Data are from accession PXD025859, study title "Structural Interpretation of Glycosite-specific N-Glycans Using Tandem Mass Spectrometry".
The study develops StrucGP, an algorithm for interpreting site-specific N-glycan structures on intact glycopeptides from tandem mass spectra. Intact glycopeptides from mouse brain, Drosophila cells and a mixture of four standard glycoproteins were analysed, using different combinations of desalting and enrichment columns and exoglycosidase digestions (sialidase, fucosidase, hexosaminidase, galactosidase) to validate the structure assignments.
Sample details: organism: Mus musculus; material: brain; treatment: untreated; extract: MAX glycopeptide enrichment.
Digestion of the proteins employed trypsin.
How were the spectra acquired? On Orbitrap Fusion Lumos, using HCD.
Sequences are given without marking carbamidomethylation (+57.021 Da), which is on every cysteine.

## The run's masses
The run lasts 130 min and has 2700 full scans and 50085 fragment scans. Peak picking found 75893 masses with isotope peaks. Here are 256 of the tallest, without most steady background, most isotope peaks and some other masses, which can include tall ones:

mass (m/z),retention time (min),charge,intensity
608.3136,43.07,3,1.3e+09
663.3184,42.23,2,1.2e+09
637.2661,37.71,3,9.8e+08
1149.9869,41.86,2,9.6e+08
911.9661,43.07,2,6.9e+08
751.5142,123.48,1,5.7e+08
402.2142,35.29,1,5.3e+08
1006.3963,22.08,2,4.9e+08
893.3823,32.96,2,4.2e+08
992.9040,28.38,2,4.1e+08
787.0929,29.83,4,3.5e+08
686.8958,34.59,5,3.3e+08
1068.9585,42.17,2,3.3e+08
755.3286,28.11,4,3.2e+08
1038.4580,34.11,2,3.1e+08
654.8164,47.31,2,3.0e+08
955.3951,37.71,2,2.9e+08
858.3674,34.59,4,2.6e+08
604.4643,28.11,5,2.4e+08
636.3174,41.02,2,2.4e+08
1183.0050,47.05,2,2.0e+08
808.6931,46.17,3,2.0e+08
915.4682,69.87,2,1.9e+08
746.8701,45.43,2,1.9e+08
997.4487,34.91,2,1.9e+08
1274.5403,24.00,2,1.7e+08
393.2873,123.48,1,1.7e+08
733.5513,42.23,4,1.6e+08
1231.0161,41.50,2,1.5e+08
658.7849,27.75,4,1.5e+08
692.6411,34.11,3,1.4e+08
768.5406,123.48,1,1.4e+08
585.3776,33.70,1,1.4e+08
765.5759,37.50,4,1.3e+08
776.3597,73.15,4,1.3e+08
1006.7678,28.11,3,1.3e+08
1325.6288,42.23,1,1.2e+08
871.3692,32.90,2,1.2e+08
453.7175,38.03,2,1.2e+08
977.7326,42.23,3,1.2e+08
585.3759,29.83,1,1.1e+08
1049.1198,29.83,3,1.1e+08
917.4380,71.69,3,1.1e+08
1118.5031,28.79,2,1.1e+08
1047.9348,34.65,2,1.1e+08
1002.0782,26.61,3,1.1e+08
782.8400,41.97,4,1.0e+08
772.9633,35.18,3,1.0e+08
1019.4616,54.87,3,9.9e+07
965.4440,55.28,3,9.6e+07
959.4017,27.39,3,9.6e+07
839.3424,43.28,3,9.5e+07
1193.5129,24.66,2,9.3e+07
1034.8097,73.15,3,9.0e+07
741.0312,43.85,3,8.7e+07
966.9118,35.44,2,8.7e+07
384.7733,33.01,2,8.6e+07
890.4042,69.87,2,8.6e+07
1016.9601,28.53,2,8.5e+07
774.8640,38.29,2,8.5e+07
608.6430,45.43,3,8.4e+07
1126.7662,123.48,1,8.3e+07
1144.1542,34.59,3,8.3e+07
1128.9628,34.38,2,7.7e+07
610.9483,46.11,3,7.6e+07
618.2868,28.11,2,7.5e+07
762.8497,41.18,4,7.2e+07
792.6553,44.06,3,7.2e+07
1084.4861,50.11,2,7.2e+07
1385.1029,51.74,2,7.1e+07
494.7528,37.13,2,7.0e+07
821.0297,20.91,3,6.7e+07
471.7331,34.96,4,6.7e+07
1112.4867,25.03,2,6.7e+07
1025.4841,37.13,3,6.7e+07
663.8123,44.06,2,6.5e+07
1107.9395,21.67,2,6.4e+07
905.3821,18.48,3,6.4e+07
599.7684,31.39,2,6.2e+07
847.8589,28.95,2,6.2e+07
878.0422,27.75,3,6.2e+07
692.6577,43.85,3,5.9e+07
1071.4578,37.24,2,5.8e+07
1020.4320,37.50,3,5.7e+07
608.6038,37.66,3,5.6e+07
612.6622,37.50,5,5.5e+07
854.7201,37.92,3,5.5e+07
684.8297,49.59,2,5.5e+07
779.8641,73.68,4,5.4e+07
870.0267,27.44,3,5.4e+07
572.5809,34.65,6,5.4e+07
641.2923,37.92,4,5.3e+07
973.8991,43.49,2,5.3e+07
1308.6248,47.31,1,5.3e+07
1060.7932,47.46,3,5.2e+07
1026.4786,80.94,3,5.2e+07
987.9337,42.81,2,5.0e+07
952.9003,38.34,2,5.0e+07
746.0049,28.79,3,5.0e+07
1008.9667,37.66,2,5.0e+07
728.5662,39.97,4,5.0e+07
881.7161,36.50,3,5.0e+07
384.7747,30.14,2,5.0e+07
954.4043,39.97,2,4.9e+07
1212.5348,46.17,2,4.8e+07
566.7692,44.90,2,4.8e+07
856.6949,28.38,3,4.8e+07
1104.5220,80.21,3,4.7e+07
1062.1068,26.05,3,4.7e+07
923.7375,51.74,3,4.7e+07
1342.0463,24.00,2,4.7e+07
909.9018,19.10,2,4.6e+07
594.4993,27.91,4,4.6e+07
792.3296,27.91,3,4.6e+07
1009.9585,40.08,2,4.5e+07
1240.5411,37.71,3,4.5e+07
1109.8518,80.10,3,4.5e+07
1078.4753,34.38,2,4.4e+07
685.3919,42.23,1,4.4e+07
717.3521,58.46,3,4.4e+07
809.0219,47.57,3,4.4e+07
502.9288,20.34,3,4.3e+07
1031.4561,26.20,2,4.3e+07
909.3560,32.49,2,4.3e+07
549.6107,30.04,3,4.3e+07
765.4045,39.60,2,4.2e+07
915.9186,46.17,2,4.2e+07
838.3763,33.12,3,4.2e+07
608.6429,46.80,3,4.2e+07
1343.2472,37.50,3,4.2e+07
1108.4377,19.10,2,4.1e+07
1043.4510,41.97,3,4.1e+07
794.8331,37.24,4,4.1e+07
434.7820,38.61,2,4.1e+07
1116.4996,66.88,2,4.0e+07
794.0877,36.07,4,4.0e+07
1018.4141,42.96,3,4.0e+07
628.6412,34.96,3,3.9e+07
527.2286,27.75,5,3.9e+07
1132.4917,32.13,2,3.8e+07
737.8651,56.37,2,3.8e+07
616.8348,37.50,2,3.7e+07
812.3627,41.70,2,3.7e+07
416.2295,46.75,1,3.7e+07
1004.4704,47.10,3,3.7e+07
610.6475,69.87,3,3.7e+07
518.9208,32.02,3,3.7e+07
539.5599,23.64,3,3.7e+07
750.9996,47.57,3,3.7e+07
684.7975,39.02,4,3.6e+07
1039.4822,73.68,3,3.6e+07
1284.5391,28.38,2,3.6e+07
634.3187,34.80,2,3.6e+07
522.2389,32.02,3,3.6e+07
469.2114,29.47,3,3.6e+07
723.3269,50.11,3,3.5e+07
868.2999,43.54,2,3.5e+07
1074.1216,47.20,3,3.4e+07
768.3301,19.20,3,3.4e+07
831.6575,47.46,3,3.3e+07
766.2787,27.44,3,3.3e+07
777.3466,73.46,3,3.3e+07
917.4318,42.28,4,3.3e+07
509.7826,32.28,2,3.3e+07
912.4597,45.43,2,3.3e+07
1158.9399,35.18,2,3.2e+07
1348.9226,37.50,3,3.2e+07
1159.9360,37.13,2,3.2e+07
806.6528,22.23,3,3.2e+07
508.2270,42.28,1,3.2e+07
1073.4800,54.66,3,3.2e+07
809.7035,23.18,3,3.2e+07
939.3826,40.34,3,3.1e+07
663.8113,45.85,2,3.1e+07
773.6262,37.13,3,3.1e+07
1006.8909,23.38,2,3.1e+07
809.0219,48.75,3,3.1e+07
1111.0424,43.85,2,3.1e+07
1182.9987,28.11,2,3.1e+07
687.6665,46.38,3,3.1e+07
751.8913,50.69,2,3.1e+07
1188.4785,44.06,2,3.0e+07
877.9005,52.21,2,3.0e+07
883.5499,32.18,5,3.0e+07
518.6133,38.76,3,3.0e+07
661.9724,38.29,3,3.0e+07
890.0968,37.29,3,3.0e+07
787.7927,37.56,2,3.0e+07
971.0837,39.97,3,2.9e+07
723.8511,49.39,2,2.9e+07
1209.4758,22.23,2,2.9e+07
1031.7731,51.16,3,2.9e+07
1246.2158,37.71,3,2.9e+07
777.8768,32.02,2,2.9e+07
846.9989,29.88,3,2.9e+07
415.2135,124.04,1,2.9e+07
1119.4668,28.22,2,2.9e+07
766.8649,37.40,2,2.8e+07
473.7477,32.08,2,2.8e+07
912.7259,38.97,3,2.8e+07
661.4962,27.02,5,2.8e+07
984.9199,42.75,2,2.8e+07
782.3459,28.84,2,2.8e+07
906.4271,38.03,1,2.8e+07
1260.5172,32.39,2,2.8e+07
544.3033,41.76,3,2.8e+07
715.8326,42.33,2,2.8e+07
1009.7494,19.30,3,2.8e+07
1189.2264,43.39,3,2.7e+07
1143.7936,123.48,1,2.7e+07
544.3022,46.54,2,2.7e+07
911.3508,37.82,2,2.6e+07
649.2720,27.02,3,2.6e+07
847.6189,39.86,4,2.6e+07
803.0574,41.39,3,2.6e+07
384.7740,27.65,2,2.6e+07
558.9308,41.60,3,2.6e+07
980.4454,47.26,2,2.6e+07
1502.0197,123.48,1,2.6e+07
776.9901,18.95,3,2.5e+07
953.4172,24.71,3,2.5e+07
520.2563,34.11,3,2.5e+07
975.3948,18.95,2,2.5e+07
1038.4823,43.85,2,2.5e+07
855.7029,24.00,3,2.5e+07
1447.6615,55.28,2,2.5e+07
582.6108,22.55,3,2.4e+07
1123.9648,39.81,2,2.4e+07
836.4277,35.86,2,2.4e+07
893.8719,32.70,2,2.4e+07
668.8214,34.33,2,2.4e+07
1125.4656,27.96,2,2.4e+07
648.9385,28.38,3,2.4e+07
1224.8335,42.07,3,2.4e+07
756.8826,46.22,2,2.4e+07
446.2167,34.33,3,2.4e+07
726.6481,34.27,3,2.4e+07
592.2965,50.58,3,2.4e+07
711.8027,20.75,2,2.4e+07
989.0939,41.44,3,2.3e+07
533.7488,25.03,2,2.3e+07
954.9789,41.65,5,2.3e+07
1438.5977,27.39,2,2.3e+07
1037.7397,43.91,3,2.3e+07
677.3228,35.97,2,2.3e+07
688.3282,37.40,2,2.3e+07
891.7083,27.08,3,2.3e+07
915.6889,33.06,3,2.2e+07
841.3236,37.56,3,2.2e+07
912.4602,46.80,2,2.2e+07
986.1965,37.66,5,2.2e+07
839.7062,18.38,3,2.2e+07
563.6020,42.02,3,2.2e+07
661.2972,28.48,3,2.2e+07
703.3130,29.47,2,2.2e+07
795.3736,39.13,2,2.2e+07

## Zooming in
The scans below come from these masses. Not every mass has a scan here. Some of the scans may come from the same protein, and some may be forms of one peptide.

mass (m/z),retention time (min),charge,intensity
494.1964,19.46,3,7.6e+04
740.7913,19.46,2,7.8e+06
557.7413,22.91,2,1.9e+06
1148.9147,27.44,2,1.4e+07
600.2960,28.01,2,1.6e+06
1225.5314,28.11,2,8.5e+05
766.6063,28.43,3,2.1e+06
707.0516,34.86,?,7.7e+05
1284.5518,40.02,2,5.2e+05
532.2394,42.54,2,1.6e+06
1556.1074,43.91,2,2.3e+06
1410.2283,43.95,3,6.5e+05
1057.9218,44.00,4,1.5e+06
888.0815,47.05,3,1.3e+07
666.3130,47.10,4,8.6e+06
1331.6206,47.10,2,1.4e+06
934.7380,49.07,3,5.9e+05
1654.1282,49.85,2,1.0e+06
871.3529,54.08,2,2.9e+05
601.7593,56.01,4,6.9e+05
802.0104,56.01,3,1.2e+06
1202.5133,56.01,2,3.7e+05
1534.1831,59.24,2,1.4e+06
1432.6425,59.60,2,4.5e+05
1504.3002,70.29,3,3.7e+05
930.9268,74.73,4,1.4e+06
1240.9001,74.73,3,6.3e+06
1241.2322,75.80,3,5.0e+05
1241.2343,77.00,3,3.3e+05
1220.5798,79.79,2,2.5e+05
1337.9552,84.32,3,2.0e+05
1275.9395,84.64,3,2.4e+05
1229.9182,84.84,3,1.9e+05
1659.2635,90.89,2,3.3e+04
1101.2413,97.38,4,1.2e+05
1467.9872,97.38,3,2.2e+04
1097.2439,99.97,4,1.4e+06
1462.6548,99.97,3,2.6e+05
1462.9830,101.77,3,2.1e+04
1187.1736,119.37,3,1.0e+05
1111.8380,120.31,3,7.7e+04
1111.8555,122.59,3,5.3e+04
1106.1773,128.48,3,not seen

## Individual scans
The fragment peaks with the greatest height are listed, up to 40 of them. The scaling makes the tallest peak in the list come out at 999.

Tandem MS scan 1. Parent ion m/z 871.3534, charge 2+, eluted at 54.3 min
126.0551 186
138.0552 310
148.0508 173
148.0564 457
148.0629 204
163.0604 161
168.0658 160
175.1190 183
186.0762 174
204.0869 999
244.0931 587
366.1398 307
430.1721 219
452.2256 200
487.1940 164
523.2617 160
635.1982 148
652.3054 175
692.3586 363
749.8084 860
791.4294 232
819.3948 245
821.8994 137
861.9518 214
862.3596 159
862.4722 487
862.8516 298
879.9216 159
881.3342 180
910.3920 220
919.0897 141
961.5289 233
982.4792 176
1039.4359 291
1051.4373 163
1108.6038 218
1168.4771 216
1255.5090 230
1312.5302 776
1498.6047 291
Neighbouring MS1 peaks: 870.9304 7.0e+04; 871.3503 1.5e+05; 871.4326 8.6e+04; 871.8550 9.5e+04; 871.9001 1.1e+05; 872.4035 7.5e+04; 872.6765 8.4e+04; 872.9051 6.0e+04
Assignment: DQWGSEEEEEAGGYR 99%
Assignments: 749.81 [y13++]; 1312.53 [y12]; 244.09 [b2]; 1039.44 [y9]; 1498.60 [y13]; 1255.51 [y11]; 910.39 [y8]; 430.17 [b3]; 1168.48 [y10]; 452.23 [y4]; 175.12 [y1]; 652.31 [y6]; 487.19 [b4]; 523.26 [y5]

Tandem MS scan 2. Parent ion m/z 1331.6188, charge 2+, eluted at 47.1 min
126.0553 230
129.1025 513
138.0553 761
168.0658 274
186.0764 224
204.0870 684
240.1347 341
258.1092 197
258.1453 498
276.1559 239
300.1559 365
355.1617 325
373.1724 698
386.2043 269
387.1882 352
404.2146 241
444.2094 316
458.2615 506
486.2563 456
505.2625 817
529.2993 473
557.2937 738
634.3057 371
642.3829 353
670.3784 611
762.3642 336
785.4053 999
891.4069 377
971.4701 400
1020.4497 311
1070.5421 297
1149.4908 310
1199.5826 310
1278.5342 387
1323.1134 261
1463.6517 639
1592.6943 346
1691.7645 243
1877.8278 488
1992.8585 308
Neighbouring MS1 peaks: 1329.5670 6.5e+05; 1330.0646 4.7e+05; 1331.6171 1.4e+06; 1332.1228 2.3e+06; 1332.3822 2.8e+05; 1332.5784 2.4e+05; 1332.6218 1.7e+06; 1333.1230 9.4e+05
Assignment: KEDIAIN(deam)GEVEGKEEEEQETQEK 99%
Assignments: 785.41 [b7]; 505.26 [y4]; 557.29 [b5]; 373.17 [b3]; 1463.65 [y12]; 670.38 [b6]; 129.10 [y1-H2O]; 458.26 [a4]; 258.15 [b2]; 1877.83 [y16]; 529.30 [a5]; 486.26 [b4]; 971.47 [b9]; 1278.53 [y10]; 891.41 [y7]; 634.31 [y5]; 300.16 [int(DIA)]; 642.38 [a6]; 387.19 [y3-NH3]; 1592.69 [y13]; 240.13 [b2-H2O]; 762.36 [y6]; 355.16 [b3-H2O]; 444.21 [int(EGKE)]; 1020.45 [y8]; 1199.58 [b11]; 1149.49 [y9]; 1992.86 [y17]; 1070.54 [b10]; 386.20 [y3-H2O]; 1323.11 [precursor-NH3++]; 1691.76 [y14]; 404.21 [y3]; 276.16 [y2]; 258.11 [int(EQ)]

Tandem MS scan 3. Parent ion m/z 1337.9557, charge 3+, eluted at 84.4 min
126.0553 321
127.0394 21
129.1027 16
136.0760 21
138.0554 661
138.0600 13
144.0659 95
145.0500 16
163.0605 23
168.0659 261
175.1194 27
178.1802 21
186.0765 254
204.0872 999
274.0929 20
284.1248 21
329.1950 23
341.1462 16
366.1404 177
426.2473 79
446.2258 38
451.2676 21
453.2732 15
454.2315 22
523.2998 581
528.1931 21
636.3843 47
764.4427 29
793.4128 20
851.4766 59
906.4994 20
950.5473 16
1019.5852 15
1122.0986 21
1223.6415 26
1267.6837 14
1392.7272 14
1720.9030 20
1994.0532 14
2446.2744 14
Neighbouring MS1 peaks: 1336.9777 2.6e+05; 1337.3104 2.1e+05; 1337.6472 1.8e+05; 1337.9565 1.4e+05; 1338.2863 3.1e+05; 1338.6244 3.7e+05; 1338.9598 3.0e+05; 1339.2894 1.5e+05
Assignment: IGPGEPLELLCNVSGALPPPGR with an N-glycan of about 1769 Da, composition not settled 90%
Assignments: 204.09 [ox HexNAc]; 138.06 [ox HexNAc fragment]; 523.30 [y5]; 168.07 [ox HexNAc-2H2O]; 186.08 [ox HexNAc-H2O]; 366.14 [ox HexHexNAc]; 144.07 [ox HexNAc fragment]; 426.25 [y4]; 851.48 [y9]; 636.38 [y6]; 764.44 [y8]; 175.12 [y1]; 1223.64 [Y1++]; 329.20 [y3]; 454.23 [b5]; 1122.10 [Y0++]; 284.12 [int(PGE)]; 528.19 [ox Hex2HexNAc]; 906.50 [b9]; 793.41 [b8]; 1720.90 [b17]; 950.55 [y10]; 341.15 [int(GPGE)]; 1019.59 [b10]; 453.27 [int(PLEL)]; 1392.73 [b13]; 2446.27 [Y1]; 1994.05 [b20-H2O]

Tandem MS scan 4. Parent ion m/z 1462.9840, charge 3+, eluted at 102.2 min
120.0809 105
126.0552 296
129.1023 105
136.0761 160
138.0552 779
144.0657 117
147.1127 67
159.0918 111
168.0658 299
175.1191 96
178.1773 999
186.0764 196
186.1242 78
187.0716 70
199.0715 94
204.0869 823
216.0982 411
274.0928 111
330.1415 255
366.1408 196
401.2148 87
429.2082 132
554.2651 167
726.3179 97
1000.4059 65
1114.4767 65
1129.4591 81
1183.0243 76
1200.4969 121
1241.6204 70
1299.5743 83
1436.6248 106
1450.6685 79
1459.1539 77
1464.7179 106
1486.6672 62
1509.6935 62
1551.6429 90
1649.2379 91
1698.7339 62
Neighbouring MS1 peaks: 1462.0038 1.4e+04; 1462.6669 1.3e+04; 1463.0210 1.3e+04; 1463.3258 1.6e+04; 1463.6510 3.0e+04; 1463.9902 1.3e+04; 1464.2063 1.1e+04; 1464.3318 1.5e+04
Assignment: unknown

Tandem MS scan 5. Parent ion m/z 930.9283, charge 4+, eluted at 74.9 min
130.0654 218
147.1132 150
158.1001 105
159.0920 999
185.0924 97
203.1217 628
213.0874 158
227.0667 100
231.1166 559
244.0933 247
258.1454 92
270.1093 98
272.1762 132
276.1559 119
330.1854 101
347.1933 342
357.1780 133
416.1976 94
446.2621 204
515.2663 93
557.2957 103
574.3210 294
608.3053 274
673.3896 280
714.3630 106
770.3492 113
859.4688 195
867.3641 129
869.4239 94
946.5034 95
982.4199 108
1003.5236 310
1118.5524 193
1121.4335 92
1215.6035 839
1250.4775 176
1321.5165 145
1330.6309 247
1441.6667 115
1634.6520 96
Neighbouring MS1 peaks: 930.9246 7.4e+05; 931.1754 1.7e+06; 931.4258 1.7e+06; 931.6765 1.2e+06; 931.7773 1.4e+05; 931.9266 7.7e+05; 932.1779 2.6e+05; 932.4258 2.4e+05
Assignment: MVVGGAQAGDSGTYHCTAAEWIQDPDGSWVQVAEK 99%
Assignments: 159.09 [imm W]; 1215.60 [y11]; 203.12 [a2]; 231.12 [b2]; 347.19 [y3]; 1003.52 [y9]; 574.32 [y5]; 673.39 [y6]; 608.31 [y11++]; 244.09 [int(QD)]; 1330.63 [y12]; 446.26 [y4]; 859.47 [y7]; 1118.55 [y10]; 213.09 [int(DP)]; 147.11 [y1]; 357.18 [int(IQD)]; 276.16 [y2]; 1441.67 [y13-NH3]; 982.42 [b20++]; 714.36 [b8]; 557.30 [y5-NH3]; 330.19 [b3]; 270.11 [int(PDG)]; 185.09 [int(DP-CO)]; 946.50 [y8]; 515.27 [b6]; 258.15 [y2-H2O]

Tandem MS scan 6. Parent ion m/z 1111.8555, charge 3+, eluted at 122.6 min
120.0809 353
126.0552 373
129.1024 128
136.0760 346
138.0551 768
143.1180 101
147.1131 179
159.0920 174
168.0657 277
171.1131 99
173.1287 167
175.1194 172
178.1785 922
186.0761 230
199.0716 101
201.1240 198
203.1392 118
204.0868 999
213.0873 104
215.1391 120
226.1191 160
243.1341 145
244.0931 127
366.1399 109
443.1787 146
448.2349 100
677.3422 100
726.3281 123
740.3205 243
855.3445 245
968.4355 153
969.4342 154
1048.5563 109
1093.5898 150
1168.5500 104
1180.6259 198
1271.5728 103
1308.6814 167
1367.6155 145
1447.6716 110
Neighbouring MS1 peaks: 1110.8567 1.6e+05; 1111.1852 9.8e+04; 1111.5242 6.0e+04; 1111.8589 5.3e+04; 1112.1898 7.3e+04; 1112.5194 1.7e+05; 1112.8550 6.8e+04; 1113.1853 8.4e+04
Assignment: LAYSSAM(ox)LSSAESSLDFSQSSSLLN(deam)GGSGGDYK 35%
Assignments: 120.08 [imm F]; 136.08 [imm Y]; 855.34 [y9]; 740.32 [b7]; 147.11 [y1]; 969.43 [y10 13C]; 968.44 [y10]; 129.10 [y1-H2O]; 1168.55 [y12]

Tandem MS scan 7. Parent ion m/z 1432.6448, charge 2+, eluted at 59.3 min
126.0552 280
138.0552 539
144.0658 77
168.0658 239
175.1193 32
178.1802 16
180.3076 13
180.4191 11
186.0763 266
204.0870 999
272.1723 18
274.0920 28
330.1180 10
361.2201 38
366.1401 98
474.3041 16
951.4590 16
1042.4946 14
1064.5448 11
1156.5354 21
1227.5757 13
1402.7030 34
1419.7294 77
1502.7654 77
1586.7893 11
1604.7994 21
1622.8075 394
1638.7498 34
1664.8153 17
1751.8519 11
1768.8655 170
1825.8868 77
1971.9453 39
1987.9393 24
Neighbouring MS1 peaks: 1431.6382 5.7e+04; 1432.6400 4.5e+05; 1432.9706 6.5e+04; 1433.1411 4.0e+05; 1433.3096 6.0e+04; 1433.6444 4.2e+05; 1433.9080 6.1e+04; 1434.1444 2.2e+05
Assignment: GETASLLCNISVR carrying about 1445 Da of N-glycan of unsettled composition 90%
Assignments: 204.09 [ox HexNAc]; 138.06 [ox HexNAc fragment]; 1622.81 [Y1]; 186.08 [ox HexNAc-H2O]; 168.07 [ox HexNAc-2H2O]; 1768.87 [Y1+Fuc]; 366.14 [ox HexHexNAc]; 1419.73 [Y0]; 144.07 [ox HexNAc fragment]; 1825.89 [Y2]; 1971.95 [Y2+Fuc]; 361.22 [y3]; 175.12 [y1]; 1987.94 [Y3]; 1156.54 [Y5++]; 474.30 [y4]; 1042.49 [b10-NH3]

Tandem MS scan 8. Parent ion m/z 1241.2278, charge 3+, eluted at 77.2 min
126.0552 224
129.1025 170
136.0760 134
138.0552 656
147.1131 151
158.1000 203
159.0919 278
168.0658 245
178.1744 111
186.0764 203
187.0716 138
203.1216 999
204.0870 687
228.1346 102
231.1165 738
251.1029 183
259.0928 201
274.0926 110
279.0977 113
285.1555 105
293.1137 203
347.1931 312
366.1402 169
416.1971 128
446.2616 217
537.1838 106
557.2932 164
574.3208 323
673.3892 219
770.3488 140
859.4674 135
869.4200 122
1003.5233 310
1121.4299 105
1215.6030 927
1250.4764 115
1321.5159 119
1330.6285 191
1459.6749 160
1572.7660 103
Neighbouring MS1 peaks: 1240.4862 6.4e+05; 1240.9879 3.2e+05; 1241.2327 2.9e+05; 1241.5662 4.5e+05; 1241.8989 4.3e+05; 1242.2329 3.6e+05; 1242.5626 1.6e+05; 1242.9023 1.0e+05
Compared with scan 5, this peptide measures about 0.98 Da heavier. Recurring here: that scan's y3, y4, y5, y6, y7, y9, y11 and y12.
Assignment: MVVGGAQAGDSGTYHCTAAEWIQ(deam)DPDGSWVQVAEK 90%
Assignments: 203.12 [a2]; 1215.60 [y11]; 231.12 [b2]; 574.32 [y5]; 347.19 [y3]; 1003.52 [y9]; 159.09 [imm W]; 673.39 [y6]; 446.26 [y4]; 1330.63 [y12]; 129.10 [y1-H2O]; 557.29 [y5-NH3]; 1459.67 [y13]; 147.11 [y1]; 859.47 [y7]; 136.08 [imm Y]; 285.16 [int(VGGA)]; 1572.77 [y14]; 228.13 [int(VQ)]

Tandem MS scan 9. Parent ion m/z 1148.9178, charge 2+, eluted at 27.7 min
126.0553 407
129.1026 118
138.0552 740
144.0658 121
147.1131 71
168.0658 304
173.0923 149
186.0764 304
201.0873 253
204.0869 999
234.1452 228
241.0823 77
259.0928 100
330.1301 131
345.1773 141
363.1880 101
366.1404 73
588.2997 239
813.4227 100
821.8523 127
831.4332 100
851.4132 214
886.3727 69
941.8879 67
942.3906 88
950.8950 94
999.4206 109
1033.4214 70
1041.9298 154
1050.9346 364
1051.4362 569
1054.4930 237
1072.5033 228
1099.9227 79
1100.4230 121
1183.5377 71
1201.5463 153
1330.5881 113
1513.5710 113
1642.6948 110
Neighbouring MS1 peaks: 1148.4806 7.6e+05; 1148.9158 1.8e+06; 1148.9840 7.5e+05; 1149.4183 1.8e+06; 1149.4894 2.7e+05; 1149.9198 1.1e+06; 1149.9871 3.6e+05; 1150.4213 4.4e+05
Assignment: AEEEGGS(ph)EEEGSDRS(ph)PQESK 50%; alternatively AEEEGGS(ph)EEEGS(ph)DRSPQESK 40%
Positional isomers that this scan does not fully resolve.
Assignments for the first candidate: 201.09 [b2]; 588.30 [y5]; 234.15 [y2]; 1072.50 [y10-H3PO4]; 1201.55 [y11-H3PO4]; 173.09 [a2]; 345.18 [y3-H2O]; 330.13 [b3]; 1100.42 [precursor-H3PO4++ 13C]; 129.10 [y1-H2O]; 1330.59 [y12-H3PO4]; 363.19 [y3]; 813.42 [y7-H3PO4]; 1099.92 [precursor-H3PO4++]; 147.11 [y1]

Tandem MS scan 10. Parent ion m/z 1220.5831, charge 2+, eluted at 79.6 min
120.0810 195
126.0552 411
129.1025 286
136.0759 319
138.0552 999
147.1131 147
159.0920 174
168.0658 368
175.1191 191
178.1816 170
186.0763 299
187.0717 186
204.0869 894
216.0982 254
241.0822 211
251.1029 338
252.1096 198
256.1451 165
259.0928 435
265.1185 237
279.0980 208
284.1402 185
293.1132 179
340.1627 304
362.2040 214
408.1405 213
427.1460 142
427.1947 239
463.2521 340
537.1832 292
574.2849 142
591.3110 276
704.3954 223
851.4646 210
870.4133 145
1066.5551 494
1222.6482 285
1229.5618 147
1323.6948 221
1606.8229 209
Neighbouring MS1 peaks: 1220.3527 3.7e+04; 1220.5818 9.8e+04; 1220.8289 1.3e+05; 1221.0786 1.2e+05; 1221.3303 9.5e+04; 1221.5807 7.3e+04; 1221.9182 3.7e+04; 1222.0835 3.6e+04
Assignment: HNHDLSSYQDTIQQLENELR 60%; alternatively EESGKNDRSTVANLHDHSSQTK 5%
More than one peptide fits the precursor and some of the fragments.
Assignments for the first candidate: 136.08 [imm Y]; 252.11 [b2]; 175.12 [y1]

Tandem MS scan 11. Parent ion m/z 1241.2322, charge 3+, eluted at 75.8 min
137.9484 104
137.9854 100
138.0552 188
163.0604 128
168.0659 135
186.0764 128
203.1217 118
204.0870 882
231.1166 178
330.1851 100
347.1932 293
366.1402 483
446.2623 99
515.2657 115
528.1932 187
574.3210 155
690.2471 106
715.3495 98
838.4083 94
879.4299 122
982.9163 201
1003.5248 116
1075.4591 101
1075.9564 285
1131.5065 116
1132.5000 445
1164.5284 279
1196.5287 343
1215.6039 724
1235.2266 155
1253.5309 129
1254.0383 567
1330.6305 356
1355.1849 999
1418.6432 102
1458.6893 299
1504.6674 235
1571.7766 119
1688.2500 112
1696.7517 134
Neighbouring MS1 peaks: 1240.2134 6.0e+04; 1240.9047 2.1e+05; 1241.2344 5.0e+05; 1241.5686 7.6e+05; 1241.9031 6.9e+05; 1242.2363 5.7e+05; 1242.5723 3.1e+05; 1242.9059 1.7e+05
Assignment: MVVGGAQ(deam)AGDSGTYHCTAAEWIQDPDGSWVQVAEK 35%
Assignments: 1215.60 [y11]; 1254.04 [b24++]; 1132.50 [b13]; 1330.63 [y12]; 1196.53 [b23++]; 1458.69 [y13]; 347.19 [y3]; 1075.96 [b21++]; 1164.53 [y33+++]; 982.92 [b20++]; 231.12 [b2]; 1235.23 [precursor-H2O+++]; 574.32 [y5]; 1696.75 [y32++]; 879.43 [y15++]; 1571.78 [y14]; 203.12 [a2]; 1131.51 [y32+++]; 1003.52 [y9]; 515.27 [b6]; 1688.25 [b32++]; 330.19 [b3]; 446.26 [y4]; 715.35 [b8]

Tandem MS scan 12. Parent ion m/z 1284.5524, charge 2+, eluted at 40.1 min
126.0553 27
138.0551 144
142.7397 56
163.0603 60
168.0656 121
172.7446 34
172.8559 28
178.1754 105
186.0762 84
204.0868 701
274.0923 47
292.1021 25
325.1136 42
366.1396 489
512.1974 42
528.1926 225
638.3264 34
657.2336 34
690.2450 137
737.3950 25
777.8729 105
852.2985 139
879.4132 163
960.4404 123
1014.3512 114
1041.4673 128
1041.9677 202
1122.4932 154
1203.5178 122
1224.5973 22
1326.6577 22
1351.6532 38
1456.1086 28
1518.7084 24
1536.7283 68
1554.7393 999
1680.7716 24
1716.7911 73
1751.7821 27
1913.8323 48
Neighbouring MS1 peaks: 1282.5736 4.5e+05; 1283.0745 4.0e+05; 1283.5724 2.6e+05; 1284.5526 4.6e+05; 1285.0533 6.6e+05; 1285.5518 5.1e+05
Assignment: no confident match

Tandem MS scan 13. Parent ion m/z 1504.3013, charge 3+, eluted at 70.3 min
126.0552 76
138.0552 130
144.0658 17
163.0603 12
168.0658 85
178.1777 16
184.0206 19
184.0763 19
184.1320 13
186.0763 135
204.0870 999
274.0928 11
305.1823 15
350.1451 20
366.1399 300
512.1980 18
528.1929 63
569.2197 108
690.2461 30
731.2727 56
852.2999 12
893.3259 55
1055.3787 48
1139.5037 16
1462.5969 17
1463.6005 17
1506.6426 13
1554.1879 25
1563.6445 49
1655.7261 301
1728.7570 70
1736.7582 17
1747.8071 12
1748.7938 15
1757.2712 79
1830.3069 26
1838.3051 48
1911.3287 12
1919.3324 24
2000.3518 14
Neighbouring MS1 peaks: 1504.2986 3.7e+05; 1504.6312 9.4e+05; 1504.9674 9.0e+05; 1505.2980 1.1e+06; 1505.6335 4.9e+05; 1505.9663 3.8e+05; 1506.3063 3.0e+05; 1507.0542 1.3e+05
Assignment: no peptide assigned

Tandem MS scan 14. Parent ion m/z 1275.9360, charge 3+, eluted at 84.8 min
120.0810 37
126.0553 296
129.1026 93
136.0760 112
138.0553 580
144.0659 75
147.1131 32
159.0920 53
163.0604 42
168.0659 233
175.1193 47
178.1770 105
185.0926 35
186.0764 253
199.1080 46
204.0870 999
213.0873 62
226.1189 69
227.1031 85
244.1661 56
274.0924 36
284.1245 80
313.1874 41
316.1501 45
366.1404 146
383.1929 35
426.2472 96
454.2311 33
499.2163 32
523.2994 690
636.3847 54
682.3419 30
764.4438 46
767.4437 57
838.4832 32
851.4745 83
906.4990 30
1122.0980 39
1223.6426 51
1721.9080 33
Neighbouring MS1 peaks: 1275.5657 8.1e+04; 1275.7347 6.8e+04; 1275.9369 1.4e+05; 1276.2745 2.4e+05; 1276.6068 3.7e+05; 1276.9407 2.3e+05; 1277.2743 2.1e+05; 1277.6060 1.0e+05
Assignment: IGPGEPLELLCNVSGALPPPGR, glycosylated (about 1582 Da of glycan, composition uncertain), taking the precursor as the M+1 isotope peak 90%
Assignments: 204.09 [ox HexNAc]; 523.30 [y5]; 138.06 [ox HexNAc fragment]; 186.08 [ox HexNAc-H2O]; 168.07 [ox HexNAc-2H2O]; 366.14 [ox HexHexNAc]; 426.25 [y4]; 227.10 [int(EP)]; 851.47 [y9]; 284.12 [int(PGE)]; 144.07 [ox HexNAc fragment]; 636.38 [y6]; 1223.64 [Y1++]; 175.12 [y1]; 764.44 [y8]; 199.11 [int(EP-CO)]; 1122.10 [Y0++]; 454.23 [b5]; 906.50 [b9]

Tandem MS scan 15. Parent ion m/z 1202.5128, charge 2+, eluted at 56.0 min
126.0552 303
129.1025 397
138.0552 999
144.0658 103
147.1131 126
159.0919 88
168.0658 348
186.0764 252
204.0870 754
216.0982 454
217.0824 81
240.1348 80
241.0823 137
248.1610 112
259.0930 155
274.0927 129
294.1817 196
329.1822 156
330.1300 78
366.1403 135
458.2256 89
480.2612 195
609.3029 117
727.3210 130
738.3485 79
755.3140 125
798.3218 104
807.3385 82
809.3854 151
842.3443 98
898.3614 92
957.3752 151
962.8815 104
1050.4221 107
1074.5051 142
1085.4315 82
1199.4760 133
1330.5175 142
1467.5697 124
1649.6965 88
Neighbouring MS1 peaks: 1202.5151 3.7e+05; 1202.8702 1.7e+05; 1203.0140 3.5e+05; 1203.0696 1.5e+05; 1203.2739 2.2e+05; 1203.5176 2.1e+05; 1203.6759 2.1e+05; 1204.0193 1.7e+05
Assignment: SQLECHSDQNMHQAEEWFK 99%
Assignments: 216.10 [b2]; 129.10 [y1-H2O]; 294.18 [y2]; 480.26 [y3]; 329.18 [b3]; 259.09 [int(EE)]; 957.38 [b8]; 809.39 [y6]; 1074.51 [y8]; 1330.52 [b11]; 241.08 [int(EE-H2O)]; 1199.48 [b10]; 727.32 [a6]; 147.11 [y1]; 755.31 [b6]; 1467.57 [b12]; 609.30 [y4]; 798.32 [b13++]; 962.88 [b16++]; 842.34 [b7]; 898.36 [b15++]; 458.23 [b4]; 159.09 [imm W]; 1649.70 [y13]; 1085.43 [b9]; 738.35 [y5]; 330.13 [int(AEE)]

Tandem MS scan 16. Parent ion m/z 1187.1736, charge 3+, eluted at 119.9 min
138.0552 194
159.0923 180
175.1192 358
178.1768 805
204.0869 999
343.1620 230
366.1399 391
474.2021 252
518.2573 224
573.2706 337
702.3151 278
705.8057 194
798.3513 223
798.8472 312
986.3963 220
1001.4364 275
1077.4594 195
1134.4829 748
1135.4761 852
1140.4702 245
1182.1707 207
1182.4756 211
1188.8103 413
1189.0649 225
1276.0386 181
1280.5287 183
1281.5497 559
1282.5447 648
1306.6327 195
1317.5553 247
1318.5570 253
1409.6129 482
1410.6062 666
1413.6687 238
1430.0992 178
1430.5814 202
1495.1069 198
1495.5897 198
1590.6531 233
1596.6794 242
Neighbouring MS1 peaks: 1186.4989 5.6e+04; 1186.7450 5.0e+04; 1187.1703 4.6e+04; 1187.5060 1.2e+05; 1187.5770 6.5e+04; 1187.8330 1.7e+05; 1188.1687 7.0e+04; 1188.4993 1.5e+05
Assignment: NVEMVEGNQGQMCINMEWGAFGDNGCLDDIR 90%
Assignments: 1134.48 [y10]; 1410.61 [y13 13C]; 1282.54 [y11 13C]; 1281.55 [y11]; 1409.61 [y13]; 175.12 [y1]; 573.27 [b5]; 798.85 [y14++ 13C]; 702.32 [b6]; 1001.44 [b9]; 1318.56 [b12 13C]; 474.20 [b4]; 1317.56 [b12]; 343.16 [b3]; 518.26 [y4]; 798.35 [y14++]; 1077.46 [y9]; 159.09 [imm W]

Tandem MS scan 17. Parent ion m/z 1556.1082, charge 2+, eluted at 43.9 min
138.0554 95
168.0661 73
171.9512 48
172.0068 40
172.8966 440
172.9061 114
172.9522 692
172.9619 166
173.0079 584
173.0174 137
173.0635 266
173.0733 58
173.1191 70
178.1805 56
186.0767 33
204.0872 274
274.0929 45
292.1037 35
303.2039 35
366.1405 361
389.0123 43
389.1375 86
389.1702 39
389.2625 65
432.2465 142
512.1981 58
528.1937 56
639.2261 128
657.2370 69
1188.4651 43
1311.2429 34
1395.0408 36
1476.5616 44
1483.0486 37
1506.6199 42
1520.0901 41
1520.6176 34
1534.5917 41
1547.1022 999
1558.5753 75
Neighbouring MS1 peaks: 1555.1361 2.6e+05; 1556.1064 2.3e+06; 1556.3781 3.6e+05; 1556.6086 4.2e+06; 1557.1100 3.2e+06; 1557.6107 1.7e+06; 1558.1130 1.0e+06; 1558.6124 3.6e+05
Assignment: EEEEEGEKEEEEEGQEEEEEEDEGVK 60%
Assignments: 1547.10 [precursor-H2O++]; 432.25 [y4]; 1476.56 [b12]; 1506.62 [y13]; 1483.05 [b25++]; 303.20 [y3]

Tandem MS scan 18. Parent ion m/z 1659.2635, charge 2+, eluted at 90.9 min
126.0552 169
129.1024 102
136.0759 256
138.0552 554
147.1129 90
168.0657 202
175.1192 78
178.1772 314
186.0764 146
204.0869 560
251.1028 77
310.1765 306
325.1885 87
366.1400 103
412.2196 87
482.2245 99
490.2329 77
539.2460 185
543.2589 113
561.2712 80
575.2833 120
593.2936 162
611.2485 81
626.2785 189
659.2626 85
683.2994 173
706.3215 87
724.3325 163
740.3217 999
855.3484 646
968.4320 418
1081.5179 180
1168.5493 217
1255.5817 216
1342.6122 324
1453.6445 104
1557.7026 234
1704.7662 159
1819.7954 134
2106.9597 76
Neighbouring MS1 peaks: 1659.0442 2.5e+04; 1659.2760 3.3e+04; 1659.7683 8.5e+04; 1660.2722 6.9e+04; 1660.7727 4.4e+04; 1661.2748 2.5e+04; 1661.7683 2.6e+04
Assignment: LAYSSAMLSSAESSLDFSQSSSLLN(deam)GGSGGDYK 99%
Assignments: 740.32 [y8]; 855.35 [y9]; 968.43 [y10]; 1342.61 [y14]; 310.18 [y2]; 136.08 [imm Y]; 1557.70 [y16]; 1168.55 [y12]; 1255.58 [y13]; 626.28 [y6]; 539.25 [y5]; 1081.52 [y11]; 683.30 [y7]; 724.33 [b7]; 593.29 [b6]; 1704.77 [y17]; 1819.80 [y18]; 575.28 [b6-H2O]; 1453.64 [y15-NH3]; 129.10 [y1-H2O]; 482.22 [y4]; 147.11 [y1]; 706.32 [b7-H2O]; 251.10 [int(YS)]; 2106.96 [y21]

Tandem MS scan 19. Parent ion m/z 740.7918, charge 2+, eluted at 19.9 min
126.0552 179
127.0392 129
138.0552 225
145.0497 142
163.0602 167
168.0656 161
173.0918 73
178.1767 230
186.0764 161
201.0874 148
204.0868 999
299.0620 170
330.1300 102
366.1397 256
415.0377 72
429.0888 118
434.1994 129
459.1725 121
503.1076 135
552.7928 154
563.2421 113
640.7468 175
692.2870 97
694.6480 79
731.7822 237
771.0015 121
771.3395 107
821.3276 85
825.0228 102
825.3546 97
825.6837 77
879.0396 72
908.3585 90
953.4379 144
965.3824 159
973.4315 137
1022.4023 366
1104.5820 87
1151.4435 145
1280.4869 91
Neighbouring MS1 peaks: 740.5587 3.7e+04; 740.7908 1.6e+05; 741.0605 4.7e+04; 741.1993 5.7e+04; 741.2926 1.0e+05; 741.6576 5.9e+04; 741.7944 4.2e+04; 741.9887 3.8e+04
Assignment: AEEEGGSEEEGSDR 99%
Assignments: 1022.40 [y10]; 731.78 [precursor-H2O++]; 640.75 [y12++]; 965.38 [y9]; 201.09 [b2]; 1151.44 [y11]; 434.20 [y4]; 459.17 [b4]; 563.24 [y5]; 330.13 [b3]; 692.29 [y6]; 1280.49 [y12]; 908.36 [y8]; 821.33 [y7]; 173.09 [a2]

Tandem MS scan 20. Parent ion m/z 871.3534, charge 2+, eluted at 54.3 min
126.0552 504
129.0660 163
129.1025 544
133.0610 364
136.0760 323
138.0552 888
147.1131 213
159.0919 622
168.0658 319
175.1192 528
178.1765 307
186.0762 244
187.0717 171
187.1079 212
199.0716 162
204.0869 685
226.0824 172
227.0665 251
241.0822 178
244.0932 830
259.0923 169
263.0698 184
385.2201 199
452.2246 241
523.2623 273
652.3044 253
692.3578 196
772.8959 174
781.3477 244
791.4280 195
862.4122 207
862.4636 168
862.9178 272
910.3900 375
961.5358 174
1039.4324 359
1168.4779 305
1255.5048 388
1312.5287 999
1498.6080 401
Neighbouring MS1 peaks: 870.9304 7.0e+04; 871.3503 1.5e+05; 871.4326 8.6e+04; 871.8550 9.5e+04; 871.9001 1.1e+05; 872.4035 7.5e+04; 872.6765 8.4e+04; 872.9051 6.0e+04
The same precursor as scan 1 and at about the same time. Recurring here: that scan's y5, y6, y8, y9, y10, y11, y12 and y13.
Assignment: DQWGSEEEEEAGGYR 99%
Assignments: 1312.53 [y12]; 244.09 [b2]; 159.09 [imm W]; 175.12 [y1]; 1498.61 [y13]; 1255.50 [y11]; 910.39 [y8]; 1039.43 [y9]; 136.08 [imm Y]; 1168.48 [y10]; 523.26 [y5]; 652.30 [y6]; 227.07 [b2-NH3]; 781.35 [y7]; 452.22 [y4]; 241.08 [int(EE-H2O)]; 226.08 [b2-H2O]; 259.09 [int(EE)]; 129.07 [int(AG)]

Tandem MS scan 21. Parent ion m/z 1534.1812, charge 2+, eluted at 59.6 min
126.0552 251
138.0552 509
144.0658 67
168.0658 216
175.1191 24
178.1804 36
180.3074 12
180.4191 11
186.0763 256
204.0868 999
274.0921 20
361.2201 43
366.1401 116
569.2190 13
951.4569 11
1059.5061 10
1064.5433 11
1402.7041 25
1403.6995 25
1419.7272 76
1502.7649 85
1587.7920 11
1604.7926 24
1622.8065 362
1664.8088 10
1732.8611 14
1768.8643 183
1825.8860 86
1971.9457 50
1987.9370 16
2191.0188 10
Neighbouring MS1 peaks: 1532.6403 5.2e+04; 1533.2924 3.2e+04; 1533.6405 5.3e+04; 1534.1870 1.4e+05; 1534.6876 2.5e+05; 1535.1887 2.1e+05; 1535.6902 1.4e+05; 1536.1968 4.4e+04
Assignment: no peptide assigned

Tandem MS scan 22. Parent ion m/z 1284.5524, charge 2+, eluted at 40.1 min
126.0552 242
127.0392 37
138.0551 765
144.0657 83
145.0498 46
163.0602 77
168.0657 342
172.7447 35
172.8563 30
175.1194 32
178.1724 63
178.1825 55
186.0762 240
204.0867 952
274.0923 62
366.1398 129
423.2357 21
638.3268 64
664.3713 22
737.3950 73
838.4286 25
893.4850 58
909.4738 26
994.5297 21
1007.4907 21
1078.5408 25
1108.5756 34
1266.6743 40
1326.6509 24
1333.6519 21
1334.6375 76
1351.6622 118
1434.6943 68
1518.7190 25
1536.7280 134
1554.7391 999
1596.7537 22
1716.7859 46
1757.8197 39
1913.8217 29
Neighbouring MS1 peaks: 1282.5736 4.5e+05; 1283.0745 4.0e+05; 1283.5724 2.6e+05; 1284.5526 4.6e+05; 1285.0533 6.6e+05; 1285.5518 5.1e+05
Assignment: ENNTGVVSQTFR carrying about 1216 Da of N-glycan of unsettled composition 90%
Assignments: 1554.74 [Y1]; 204.09 [ox HexNAc]; 138.06 [ox HexNAc fragment]; 168.07 [ox HexNAc-2H2O]; 186.08 [ox HexNAc-H2O]; 366.14 [ox HexHexNAc]; 1351.66 [Y0]; 144.07 [ox HexNAc fragment]; 737.40 [y6]; 638.33 [y5]; 893.49 [y8]; 1757.82 [Y2]; 1108.58 [y10]; 175.12 [y1]; 994.53 [y9]; 423.24 [y3]

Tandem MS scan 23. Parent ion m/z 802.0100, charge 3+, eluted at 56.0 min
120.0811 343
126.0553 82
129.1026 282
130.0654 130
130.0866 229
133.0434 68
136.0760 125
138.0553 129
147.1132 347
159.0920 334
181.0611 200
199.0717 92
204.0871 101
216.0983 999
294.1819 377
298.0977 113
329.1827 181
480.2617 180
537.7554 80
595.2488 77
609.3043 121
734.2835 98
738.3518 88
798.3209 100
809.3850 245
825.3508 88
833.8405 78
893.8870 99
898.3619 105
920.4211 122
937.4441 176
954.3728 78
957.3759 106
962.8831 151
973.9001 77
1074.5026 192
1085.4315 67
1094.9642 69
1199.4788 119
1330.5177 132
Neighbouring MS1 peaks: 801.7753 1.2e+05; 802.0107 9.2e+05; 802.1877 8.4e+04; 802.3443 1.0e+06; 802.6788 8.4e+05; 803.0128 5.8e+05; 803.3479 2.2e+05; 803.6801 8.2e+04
The same neutral mass as scan 15, at another charge and at about the same time. The peaks in common include scan 15's b16++, y1, y2, y3, y4, y5, y6 and y8.
Assignment: SQLECHSDQNMHQAEEWFK 99%
Assignments: 216.10 [b2]; 294.18 [y2]; 147.11 [y1]; 120.08 [imm F]; 159.09 [imm W]; 129.10 [y1-H2O]; 809.39 [y6]; 130.09 [y1-NH3]; 1074.50 [y8]; 329.18 [b3]; 480.26 [y3]; 937.44 [y7]; 962.88 [b16++]; 1330.52 [b11]; 920.42 [y7-NH3]; 609.30 [y4]; 1199.48 [b10]; 298.10 [int(CH)]; 957.38 [b8]; 898.36 [b15++]; 798.32 [b13++]; 893.89 [y14++]; 199.07 [b2-NH3]; 825.35 [y13++]; 738.35 [y5]; 537.76 [y8++]; 833.84 [b14++]; 954.37 [b16-NH3++]; 973.90 [y15++]; 1094.96 [y17++]; 133.04 [imm C(cam)]; 1085.43 [b9]

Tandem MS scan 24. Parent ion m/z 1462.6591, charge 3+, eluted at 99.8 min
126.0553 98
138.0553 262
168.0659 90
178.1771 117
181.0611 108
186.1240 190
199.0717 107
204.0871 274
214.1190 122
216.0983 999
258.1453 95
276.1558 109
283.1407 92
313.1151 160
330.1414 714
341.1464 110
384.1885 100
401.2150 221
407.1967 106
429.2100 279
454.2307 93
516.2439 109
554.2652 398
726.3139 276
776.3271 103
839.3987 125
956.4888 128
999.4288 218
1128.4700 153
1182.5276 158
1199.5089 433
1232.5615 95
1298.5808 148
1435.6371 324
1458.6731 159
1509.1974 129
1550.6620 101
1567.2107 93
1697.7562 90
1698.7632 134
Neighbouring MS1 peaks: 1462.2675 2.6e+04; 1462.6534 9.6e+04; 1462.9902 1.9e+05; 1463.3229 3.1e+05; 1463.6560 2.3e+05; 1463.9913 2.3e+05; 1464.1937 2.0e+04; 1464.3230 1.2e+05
Assignment: SQNVSMESEVYDTPENIVHGSGSQLFDHVAECLGDFMEK 99%
Assignments: 216.10 [b2]; 330.14 [b3]; 1199.51 [y10]; 554.27 [y4]; 1435.64 [y12]; 429.21 [b4]; 726.31 [y6]; 401.22 [a4]; 999.43 [y8]; 186.12 [int(NV-CO)]; 313.12 [b3-NH3]; 1458.67 [y26++]; 1182.53 [y21++]; 1128.47 [y9]; 1298.58 [y11]; 1509.20 [y27++]; 839.40 [y7]; 214.12 [int(NV)]; 341.15 [int(PEN)]; 516.24 [b5]; 276.16 [y2]; 199.07 [b2-NH3]; 407.20 [y3]; 776.33 [b7]; 1550.66 [y13]; 258.15 [y2-H2O]; 454.23 [int(PENI)]

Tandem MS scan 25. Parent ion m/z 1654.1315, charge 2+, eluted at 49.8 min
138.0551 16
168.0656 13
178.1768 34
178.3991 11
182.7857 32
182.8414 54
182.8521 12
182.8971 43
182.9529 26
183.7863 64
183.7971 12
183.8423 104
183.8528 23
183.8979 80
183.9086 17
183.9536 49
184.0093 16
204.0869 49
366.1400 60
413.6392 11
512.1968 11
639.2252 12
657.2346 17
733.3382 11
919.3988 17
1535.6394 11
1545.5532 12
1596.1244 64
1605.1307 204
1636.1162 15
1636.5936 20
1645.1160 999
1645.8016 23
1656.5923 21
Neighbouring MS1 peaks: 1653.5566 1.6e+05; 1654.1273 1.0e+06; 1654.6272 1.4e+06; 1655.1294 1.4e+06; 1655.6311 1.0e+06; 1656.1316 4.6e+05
Assignment: EGSS(ph)EKDEGEQEEEEGETEAEGEGEEAEAK 25%; alternatively EGS(ph)SEKDEGEQEEEEGETEAEGEGEEAEAK 25%
Positional isomers that this scan does not fully resolve.
Assignments for the first candidate: 1645.12 [precursor-H2O++]; 1605.13 [precursor-H3PO4++]; 919.40 [y9]; 1545.55 [b28++]; 733.34 [y7]; 1535.64 [y15]

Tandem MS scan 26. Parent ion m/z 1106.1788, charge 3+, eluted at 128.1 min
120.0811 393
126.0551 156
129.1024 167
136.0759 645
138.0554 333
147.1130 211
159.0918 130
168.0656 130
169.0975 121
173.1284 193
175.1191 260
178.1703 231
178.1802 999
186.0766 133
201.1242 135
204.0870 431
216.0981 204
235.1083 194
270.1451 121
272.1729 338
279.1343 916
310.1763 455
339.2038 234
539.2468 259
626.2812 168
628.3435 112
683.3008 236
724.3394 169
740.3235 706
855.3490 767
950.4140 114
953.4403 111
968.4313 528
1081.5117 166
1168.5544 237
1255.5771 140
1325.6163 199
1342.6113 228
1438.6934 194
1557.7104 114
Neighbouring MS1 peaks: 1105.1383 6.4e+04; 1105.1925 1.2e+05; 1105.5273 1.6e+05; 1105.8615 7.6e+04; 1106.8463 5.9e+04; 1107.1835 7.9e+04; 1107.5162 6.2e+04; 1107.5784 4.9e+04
Against scan 18, this peptide measures about 1.00 Da lighter. Shared peaks include that scan's b7, y1, y2, y5, y6, y7 and y8.
Assignment: LAYSSAMLSSAESSLDFSQSSSLLNGGSGGDYK 60%
Assignments: 740.32 [y8]; 136.08 [imm Y]; 310.18 [y2]; 120.08 [imm F]; 539.25 [y5]; 683.30 [y7]; 147.11 [y1]; 724.34 [b7]; 626.28 [y6]; 129.10 [y1-H2O]; 1557.71 [y31-H2O++]

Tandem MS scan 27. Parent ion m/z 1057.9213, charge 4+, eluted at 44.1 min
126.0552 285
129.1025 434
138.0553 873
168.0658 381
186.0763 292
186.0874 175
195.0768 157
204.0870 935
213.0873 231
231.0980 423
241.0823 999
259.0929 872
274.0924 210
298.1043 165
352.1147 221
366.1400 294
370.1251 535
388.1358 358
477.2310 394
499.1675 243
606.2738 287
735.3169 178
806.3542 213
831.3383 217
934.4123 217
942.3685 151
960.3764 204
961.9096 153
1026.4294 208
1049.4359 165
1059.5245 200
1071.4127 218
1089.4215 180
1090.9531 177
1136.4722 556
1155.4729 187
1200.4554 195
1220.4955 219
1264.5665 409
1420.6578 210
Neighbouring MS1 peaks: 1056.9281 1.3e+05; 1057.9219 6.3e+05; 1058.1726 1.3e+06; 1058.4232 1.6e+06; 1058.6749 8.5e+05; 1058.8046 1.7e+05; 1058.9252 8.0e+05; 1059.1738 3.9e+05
Assignment: EEEEEGEKEEEEEGQEEEEEEDEGVKSDQAEEGGSEK 90%
Assignments: 241.08 [b2-H2O]; 259.09 [b2]; 1136.47 [y11]; 370.13 [b3-H2O]; 129.10 [y1-H2O]; 231.10 [a2]; 1264.57 [y12]; 477.23 [y5]; 388.14 [b3]; 606.27 [y6]; 499.17 [b4-H2O]; 1071.41 [b9-H2O]; 934.41 [y9]; 806.35 [y8]; 1420.66 [y14]; 1026.43 [y19++]; 960.38 [b8]; 1200.46 [b10-H2O]; 1155.47 [y21++]; 1089.42 [b9]; 735.32 [y7]; 1090.95 [y20++]; 186.09 [int(GQ)]; 1049.44 [y10]; 961.91 [y18++]; 942.37 [b8-H2O]

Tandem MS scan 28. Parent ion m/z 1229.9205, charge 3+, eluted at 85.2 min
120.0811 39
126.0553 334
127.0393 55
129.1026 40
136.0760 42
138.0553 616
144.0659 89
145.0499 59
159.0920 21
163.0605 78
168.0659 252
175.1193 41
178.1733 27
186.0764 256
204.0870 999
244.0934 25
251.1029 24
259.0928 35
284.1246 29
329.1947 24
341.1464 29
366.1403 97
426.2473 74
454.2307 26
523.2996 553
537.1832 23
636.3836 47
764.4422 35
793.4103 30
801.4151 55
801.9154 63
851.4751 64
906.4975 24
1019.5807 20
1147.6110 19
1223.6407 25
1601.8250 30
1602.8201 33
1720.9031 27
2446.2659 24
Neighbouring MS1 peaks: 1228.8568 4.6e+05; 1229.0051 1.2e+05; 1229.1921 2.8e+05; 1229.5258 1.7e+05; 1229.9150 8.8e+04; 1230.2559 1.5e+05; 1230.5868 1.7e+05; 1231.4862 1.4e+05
Assignment: not identified

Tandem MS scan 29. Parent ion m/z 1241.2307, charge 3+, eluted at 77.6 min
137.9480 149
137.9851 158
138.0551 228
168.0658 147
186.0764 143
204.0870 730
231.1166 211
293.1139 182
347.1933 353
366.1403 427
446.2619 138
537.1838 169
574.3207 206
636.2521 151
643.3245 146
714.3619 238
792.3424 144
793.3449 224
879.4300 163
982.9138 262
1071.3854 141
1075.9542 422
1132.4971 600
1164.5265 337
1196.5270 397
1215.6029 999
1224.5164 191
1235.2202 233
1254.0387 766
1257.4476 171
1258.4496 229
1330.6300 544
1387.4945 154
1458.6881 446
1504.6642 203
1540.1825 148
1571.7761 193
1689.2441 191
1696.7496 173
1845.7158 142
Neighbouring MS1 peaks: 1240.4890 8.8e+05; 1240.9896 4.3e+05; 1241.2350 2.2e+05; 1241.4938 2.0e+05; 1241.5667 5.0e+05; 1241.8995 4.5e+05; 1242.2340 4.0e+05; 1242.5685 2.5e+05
Assignment: none found

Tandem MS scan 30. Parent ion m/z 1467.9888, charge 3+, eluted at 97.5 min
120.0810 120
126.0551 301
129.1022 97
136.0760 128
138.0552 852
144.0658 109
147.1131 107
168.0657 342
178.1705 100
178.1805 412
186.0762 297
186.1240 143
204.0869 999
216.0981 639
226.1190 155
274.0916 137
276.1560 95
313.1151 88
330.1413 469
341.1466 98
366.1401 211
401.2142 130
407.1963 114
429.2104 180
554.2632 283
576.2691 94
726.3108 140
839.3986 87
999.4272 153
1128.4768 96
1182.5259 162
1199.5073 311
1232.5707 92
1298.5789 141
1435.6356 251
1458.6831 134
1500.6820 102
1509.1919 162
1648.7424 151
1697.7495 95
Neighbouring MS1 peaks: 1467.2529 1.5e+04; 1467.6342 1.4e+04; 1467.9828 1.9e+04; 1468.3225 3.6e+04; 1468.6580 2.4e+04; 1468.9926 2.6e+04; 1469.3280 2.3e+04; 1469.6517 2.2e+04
Relative to scan 24, this peptide measures about 15.99 Da heavier. Recurring here: scan 24's y8, y9, y10, y11, y12, y21++, y26++ and y27++.
Assignment: SQNVSM(ox)ESEVYDTPENIVHGSGSQLFDHVAECLGDFMEK 90%
Assignments: 216.10 [b2]; 330.14 [b3]; 1199.51 [y10]; 554.26 [y4]; 1435.64 [y12]; 429.21 [b4]; 1182.53 [y21++]; 1509.19 [y27++]; 999.43 [y8]; 1298.58 [y11]; 726.31 [y6]; 1458.68 [y26++]; 401.21 [a4]; 136.08 [imm Y]; 120.08 [imm F]; 407.20 [y3]; 147.11 [y1]; 1500.68 [y27-NH3++]; 341.15 [int(PEN)]; 129.10 [y1-H2O]; 1128.48 [y9]; 276.16 [y2]; 313.12 [b3-NH3]; 839.40 [y7]

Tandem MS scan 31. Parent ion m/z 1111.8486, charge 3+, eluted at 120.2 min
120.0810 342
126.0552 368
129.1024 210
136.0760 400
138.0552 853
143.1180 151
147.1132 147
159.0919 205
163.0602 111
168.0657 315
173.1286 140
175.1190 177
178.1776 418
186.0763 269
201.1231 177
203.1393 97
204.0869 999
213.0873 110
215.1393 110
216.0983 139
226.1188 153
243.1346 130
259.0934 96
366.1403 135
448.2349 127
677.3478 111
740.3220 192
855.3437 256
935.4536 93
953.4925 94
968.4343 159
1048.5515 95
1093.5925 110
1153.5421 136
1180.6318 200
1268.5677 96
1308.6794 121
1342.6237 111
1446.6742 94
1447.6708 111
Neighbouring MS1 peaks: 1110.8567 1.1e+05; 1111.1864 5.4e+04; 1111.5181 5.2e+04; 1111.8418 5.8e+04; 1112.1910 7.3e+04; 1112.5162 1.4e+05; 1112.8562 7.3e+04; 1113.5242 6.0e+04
Compared with scan 18, this peptide measures about 16.01 Da heavier. The peaks in common include scan 18's y1, y9, y10 and y14.
Assignment: LAYSSAM(ox)LSSAESSLDFSQSSSLLN(deam)GGSGGDYK 55%
Assignments: 136.08 [imm Y]; 120.08 [imm F]; 855.34 [y9]; 129.10 [y1-H2O]; 740.32 [b7]; 968.43 [y10]; 147.11 [y1]; 1342.62 [y14]

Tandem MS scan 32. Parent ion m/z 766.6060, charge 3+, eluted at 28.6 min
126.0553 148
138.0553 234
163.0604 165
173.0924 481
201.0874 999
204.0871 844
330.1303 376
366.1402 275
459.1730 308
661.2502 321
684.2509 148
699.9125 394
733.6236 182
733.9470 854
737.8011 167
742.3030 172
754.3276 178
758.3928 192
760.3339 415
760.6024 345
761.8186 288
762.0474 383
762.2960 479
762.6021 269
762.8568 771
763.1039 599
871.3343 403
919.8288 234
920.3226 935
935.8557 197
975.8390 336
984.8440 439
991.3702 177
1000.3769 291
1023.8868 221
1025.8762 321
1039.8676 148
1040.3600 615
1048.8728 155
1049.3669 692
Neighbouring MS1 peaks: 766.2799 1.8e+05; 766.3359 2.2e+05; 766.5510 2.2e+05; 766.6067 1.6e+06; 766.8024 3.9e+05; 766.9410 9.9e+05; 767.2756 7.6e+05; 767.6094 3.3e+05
Assignment: unidentified

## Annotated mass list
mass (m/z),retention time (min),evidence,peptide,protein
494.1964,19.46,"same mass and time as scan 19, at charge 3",AEEEGGSEEEGSDR,Nefm
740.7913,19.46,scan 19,AEEEGGSEEEGSDR,Nefm
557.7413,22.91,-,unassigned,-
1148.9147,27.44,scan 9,AEEEGGS(ph)EEEGSDRS(ph)PQESK (site uncertain),Nefm
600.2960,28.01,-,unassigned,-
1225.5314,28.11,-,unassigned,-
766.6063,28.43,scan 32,unassigned,-
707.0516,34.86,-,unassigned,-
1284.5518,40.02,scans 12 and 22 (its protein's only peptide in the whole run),ENNTGVVSQTFR plus an N-glycan near 1216 Da; its composition is open,Entpd3 (rests on one peptide)
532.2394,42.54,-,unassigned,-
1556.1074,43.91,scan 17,EEEEEGEKEEEEEGQEEEEEEDEGVK (uncertain),"Nefm, if the peptide is right"
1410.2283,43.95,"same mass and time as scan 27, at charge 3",EEEEEGEKEEEEEGQEEEEEEDEGVKSDQAEEGGSEK,Nefm
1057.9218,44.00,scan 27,EEEEEGEKEEEEEGQEEEEEEDEGVKSDQAEEGGSEK,Nefm
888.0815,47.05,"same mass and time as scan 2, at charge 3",KEDIAIN(deam)GEVEGKEEEEQETQEK,Nefm
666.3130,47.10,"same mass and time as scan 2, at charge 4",KEDIAIN(deam)GEVEGKEEEEQETQEK,Nefm
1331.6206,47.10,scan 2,KEDIAIN(deam)GEVEGKEEEEQETQEK,Nefm
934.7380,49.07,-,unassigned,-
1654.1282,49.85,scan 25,EGSS(ph)EKDEGEQEEEEGETEAEGEGEEAEAK (only a guess),"Nefm, if the peptide is right"
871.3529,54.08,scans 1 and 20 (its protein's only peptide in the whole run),DQWGSEEEEEAGGYR,Cdc42ep4 (rests on one peptide)
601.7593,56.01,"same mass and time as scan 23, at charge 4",SQLECHSDQNMHQAEEWFK,Nefm
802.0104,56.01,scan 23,SQLECHSDQNMHQAEEWFK,Nefm
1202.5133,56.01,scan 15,SQLECHSDQNMHQAEEWFK,Nefm
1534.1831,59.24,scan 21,unassigned,-
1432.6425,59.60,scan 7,"GETASLLCNISVR, glycosylated (about 1445 Da of glycan, composition uncertain)",Igsf8
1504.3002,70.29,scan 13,unassigned,-
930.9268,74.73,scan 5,MVVGGAQAGDSGTYHCTAAEWIQDPDGSWVQVAEK,Igsf8
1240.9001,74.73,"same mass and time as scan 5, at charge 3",MVVGGAQAGDSGTYHCTAAEWIQDPDGSWVQVAEK,Igsf8
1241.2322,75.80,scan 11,MVVGGAQ(deam)AGDSGTYHCTAAEWIQDPDGSWVQVAEK (only a guess),"Igsf8, if the peptide is right"
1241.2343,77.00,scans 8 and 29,MVVGGAQAGDSGTYHCTAAEWIQ(deam)DPDGSWVQVAEK,Igsf8
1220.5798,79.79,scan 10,HNHDLSSYQDTIQQLENELR (uncertain),"Nefm, if the peptide is right"
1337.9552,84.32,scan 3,IGPGEPLELLCNVSGALPPPGR plus an N-glycan near 1769 Da; its composition is open,Igsf8
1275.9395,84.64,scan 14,"IGPGEPLELLCNVSGALPPPGR plus an N-glycan near 1582 Da; its composition is open, taking the precursor as the M+1 isotope peak",Igsf8
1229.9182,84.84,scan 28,unassigned,-
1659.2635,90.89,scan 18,LAYSSAMLSSAESSLDFSQSSSLLN(deam)GGSGGDYK,Nefm
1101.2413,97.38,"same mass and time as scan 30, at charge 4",SQNVSM(ox)ESEVYDTPENIVHGSGSQLFDHVAECLGDFMEK,Hk1
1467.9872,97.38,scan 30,SQNVSM(ox)ESEVYDTPENIVHGSGSQLFDHVAECLGDFMEK,Hk1
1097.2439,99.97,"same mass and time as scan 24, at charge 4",SQNVSMESEVYDTPENIVHGSGSQLFDHVAECLGDFMEK,Hk1
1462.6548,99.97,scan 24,SQNVSMESEVYDTPENIVHGSGSQLFDHVAECLGDFMEK,Hk1
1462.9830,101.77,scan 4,unassigned,-
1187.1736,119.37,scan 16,NVEMVEGNQGQMCINMEWGAFGDNGCLDDIR,Hk1
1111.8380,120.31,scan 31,LAYSSAM(ox)LSSAESSLDFSQSSSLLN(deam)GGSGGDYK (uncertain),"Nefm, if the peptide is right"
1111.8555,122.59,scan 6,LAYSSAM(ox)LSSAESSLDFSQSSSLLN(deam)GGSGGDYK (only a guess),"Nefm, if the peptide is right"
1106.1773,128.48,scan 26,LAYSSAMLSSAESSLDFSQSSSLLNGGSGGDYK (uncertain),"Nefm, if the peptide is right"

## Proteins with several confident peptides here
- Scans 2, 9, 15, 18, 19, 23 and 27: 6 peptides of Neurofilament medium polypeptide (Nefm, P08553). These scans cover residues 61-93, 273-291, 511-547 and 709-751 of its 848 residues. Scans 6, 10, 17, 25, 26 and 31 may belong here too.
- Scans 3, 5, 7, 8 and 14: 3 peptides of Immunoglobulin superfamily member 8 (Igsf8, Q8R366). These scans cover residues 253-287, 314-335 and 453-465 of its 611 residues. Scan 11 may belong here too.
- Scans 16, 24 and 30: 2 peptides of Hexokinase-1 (Hk1, P17710). These scans cover residues 158-196 and 748-778 of its 974 residues.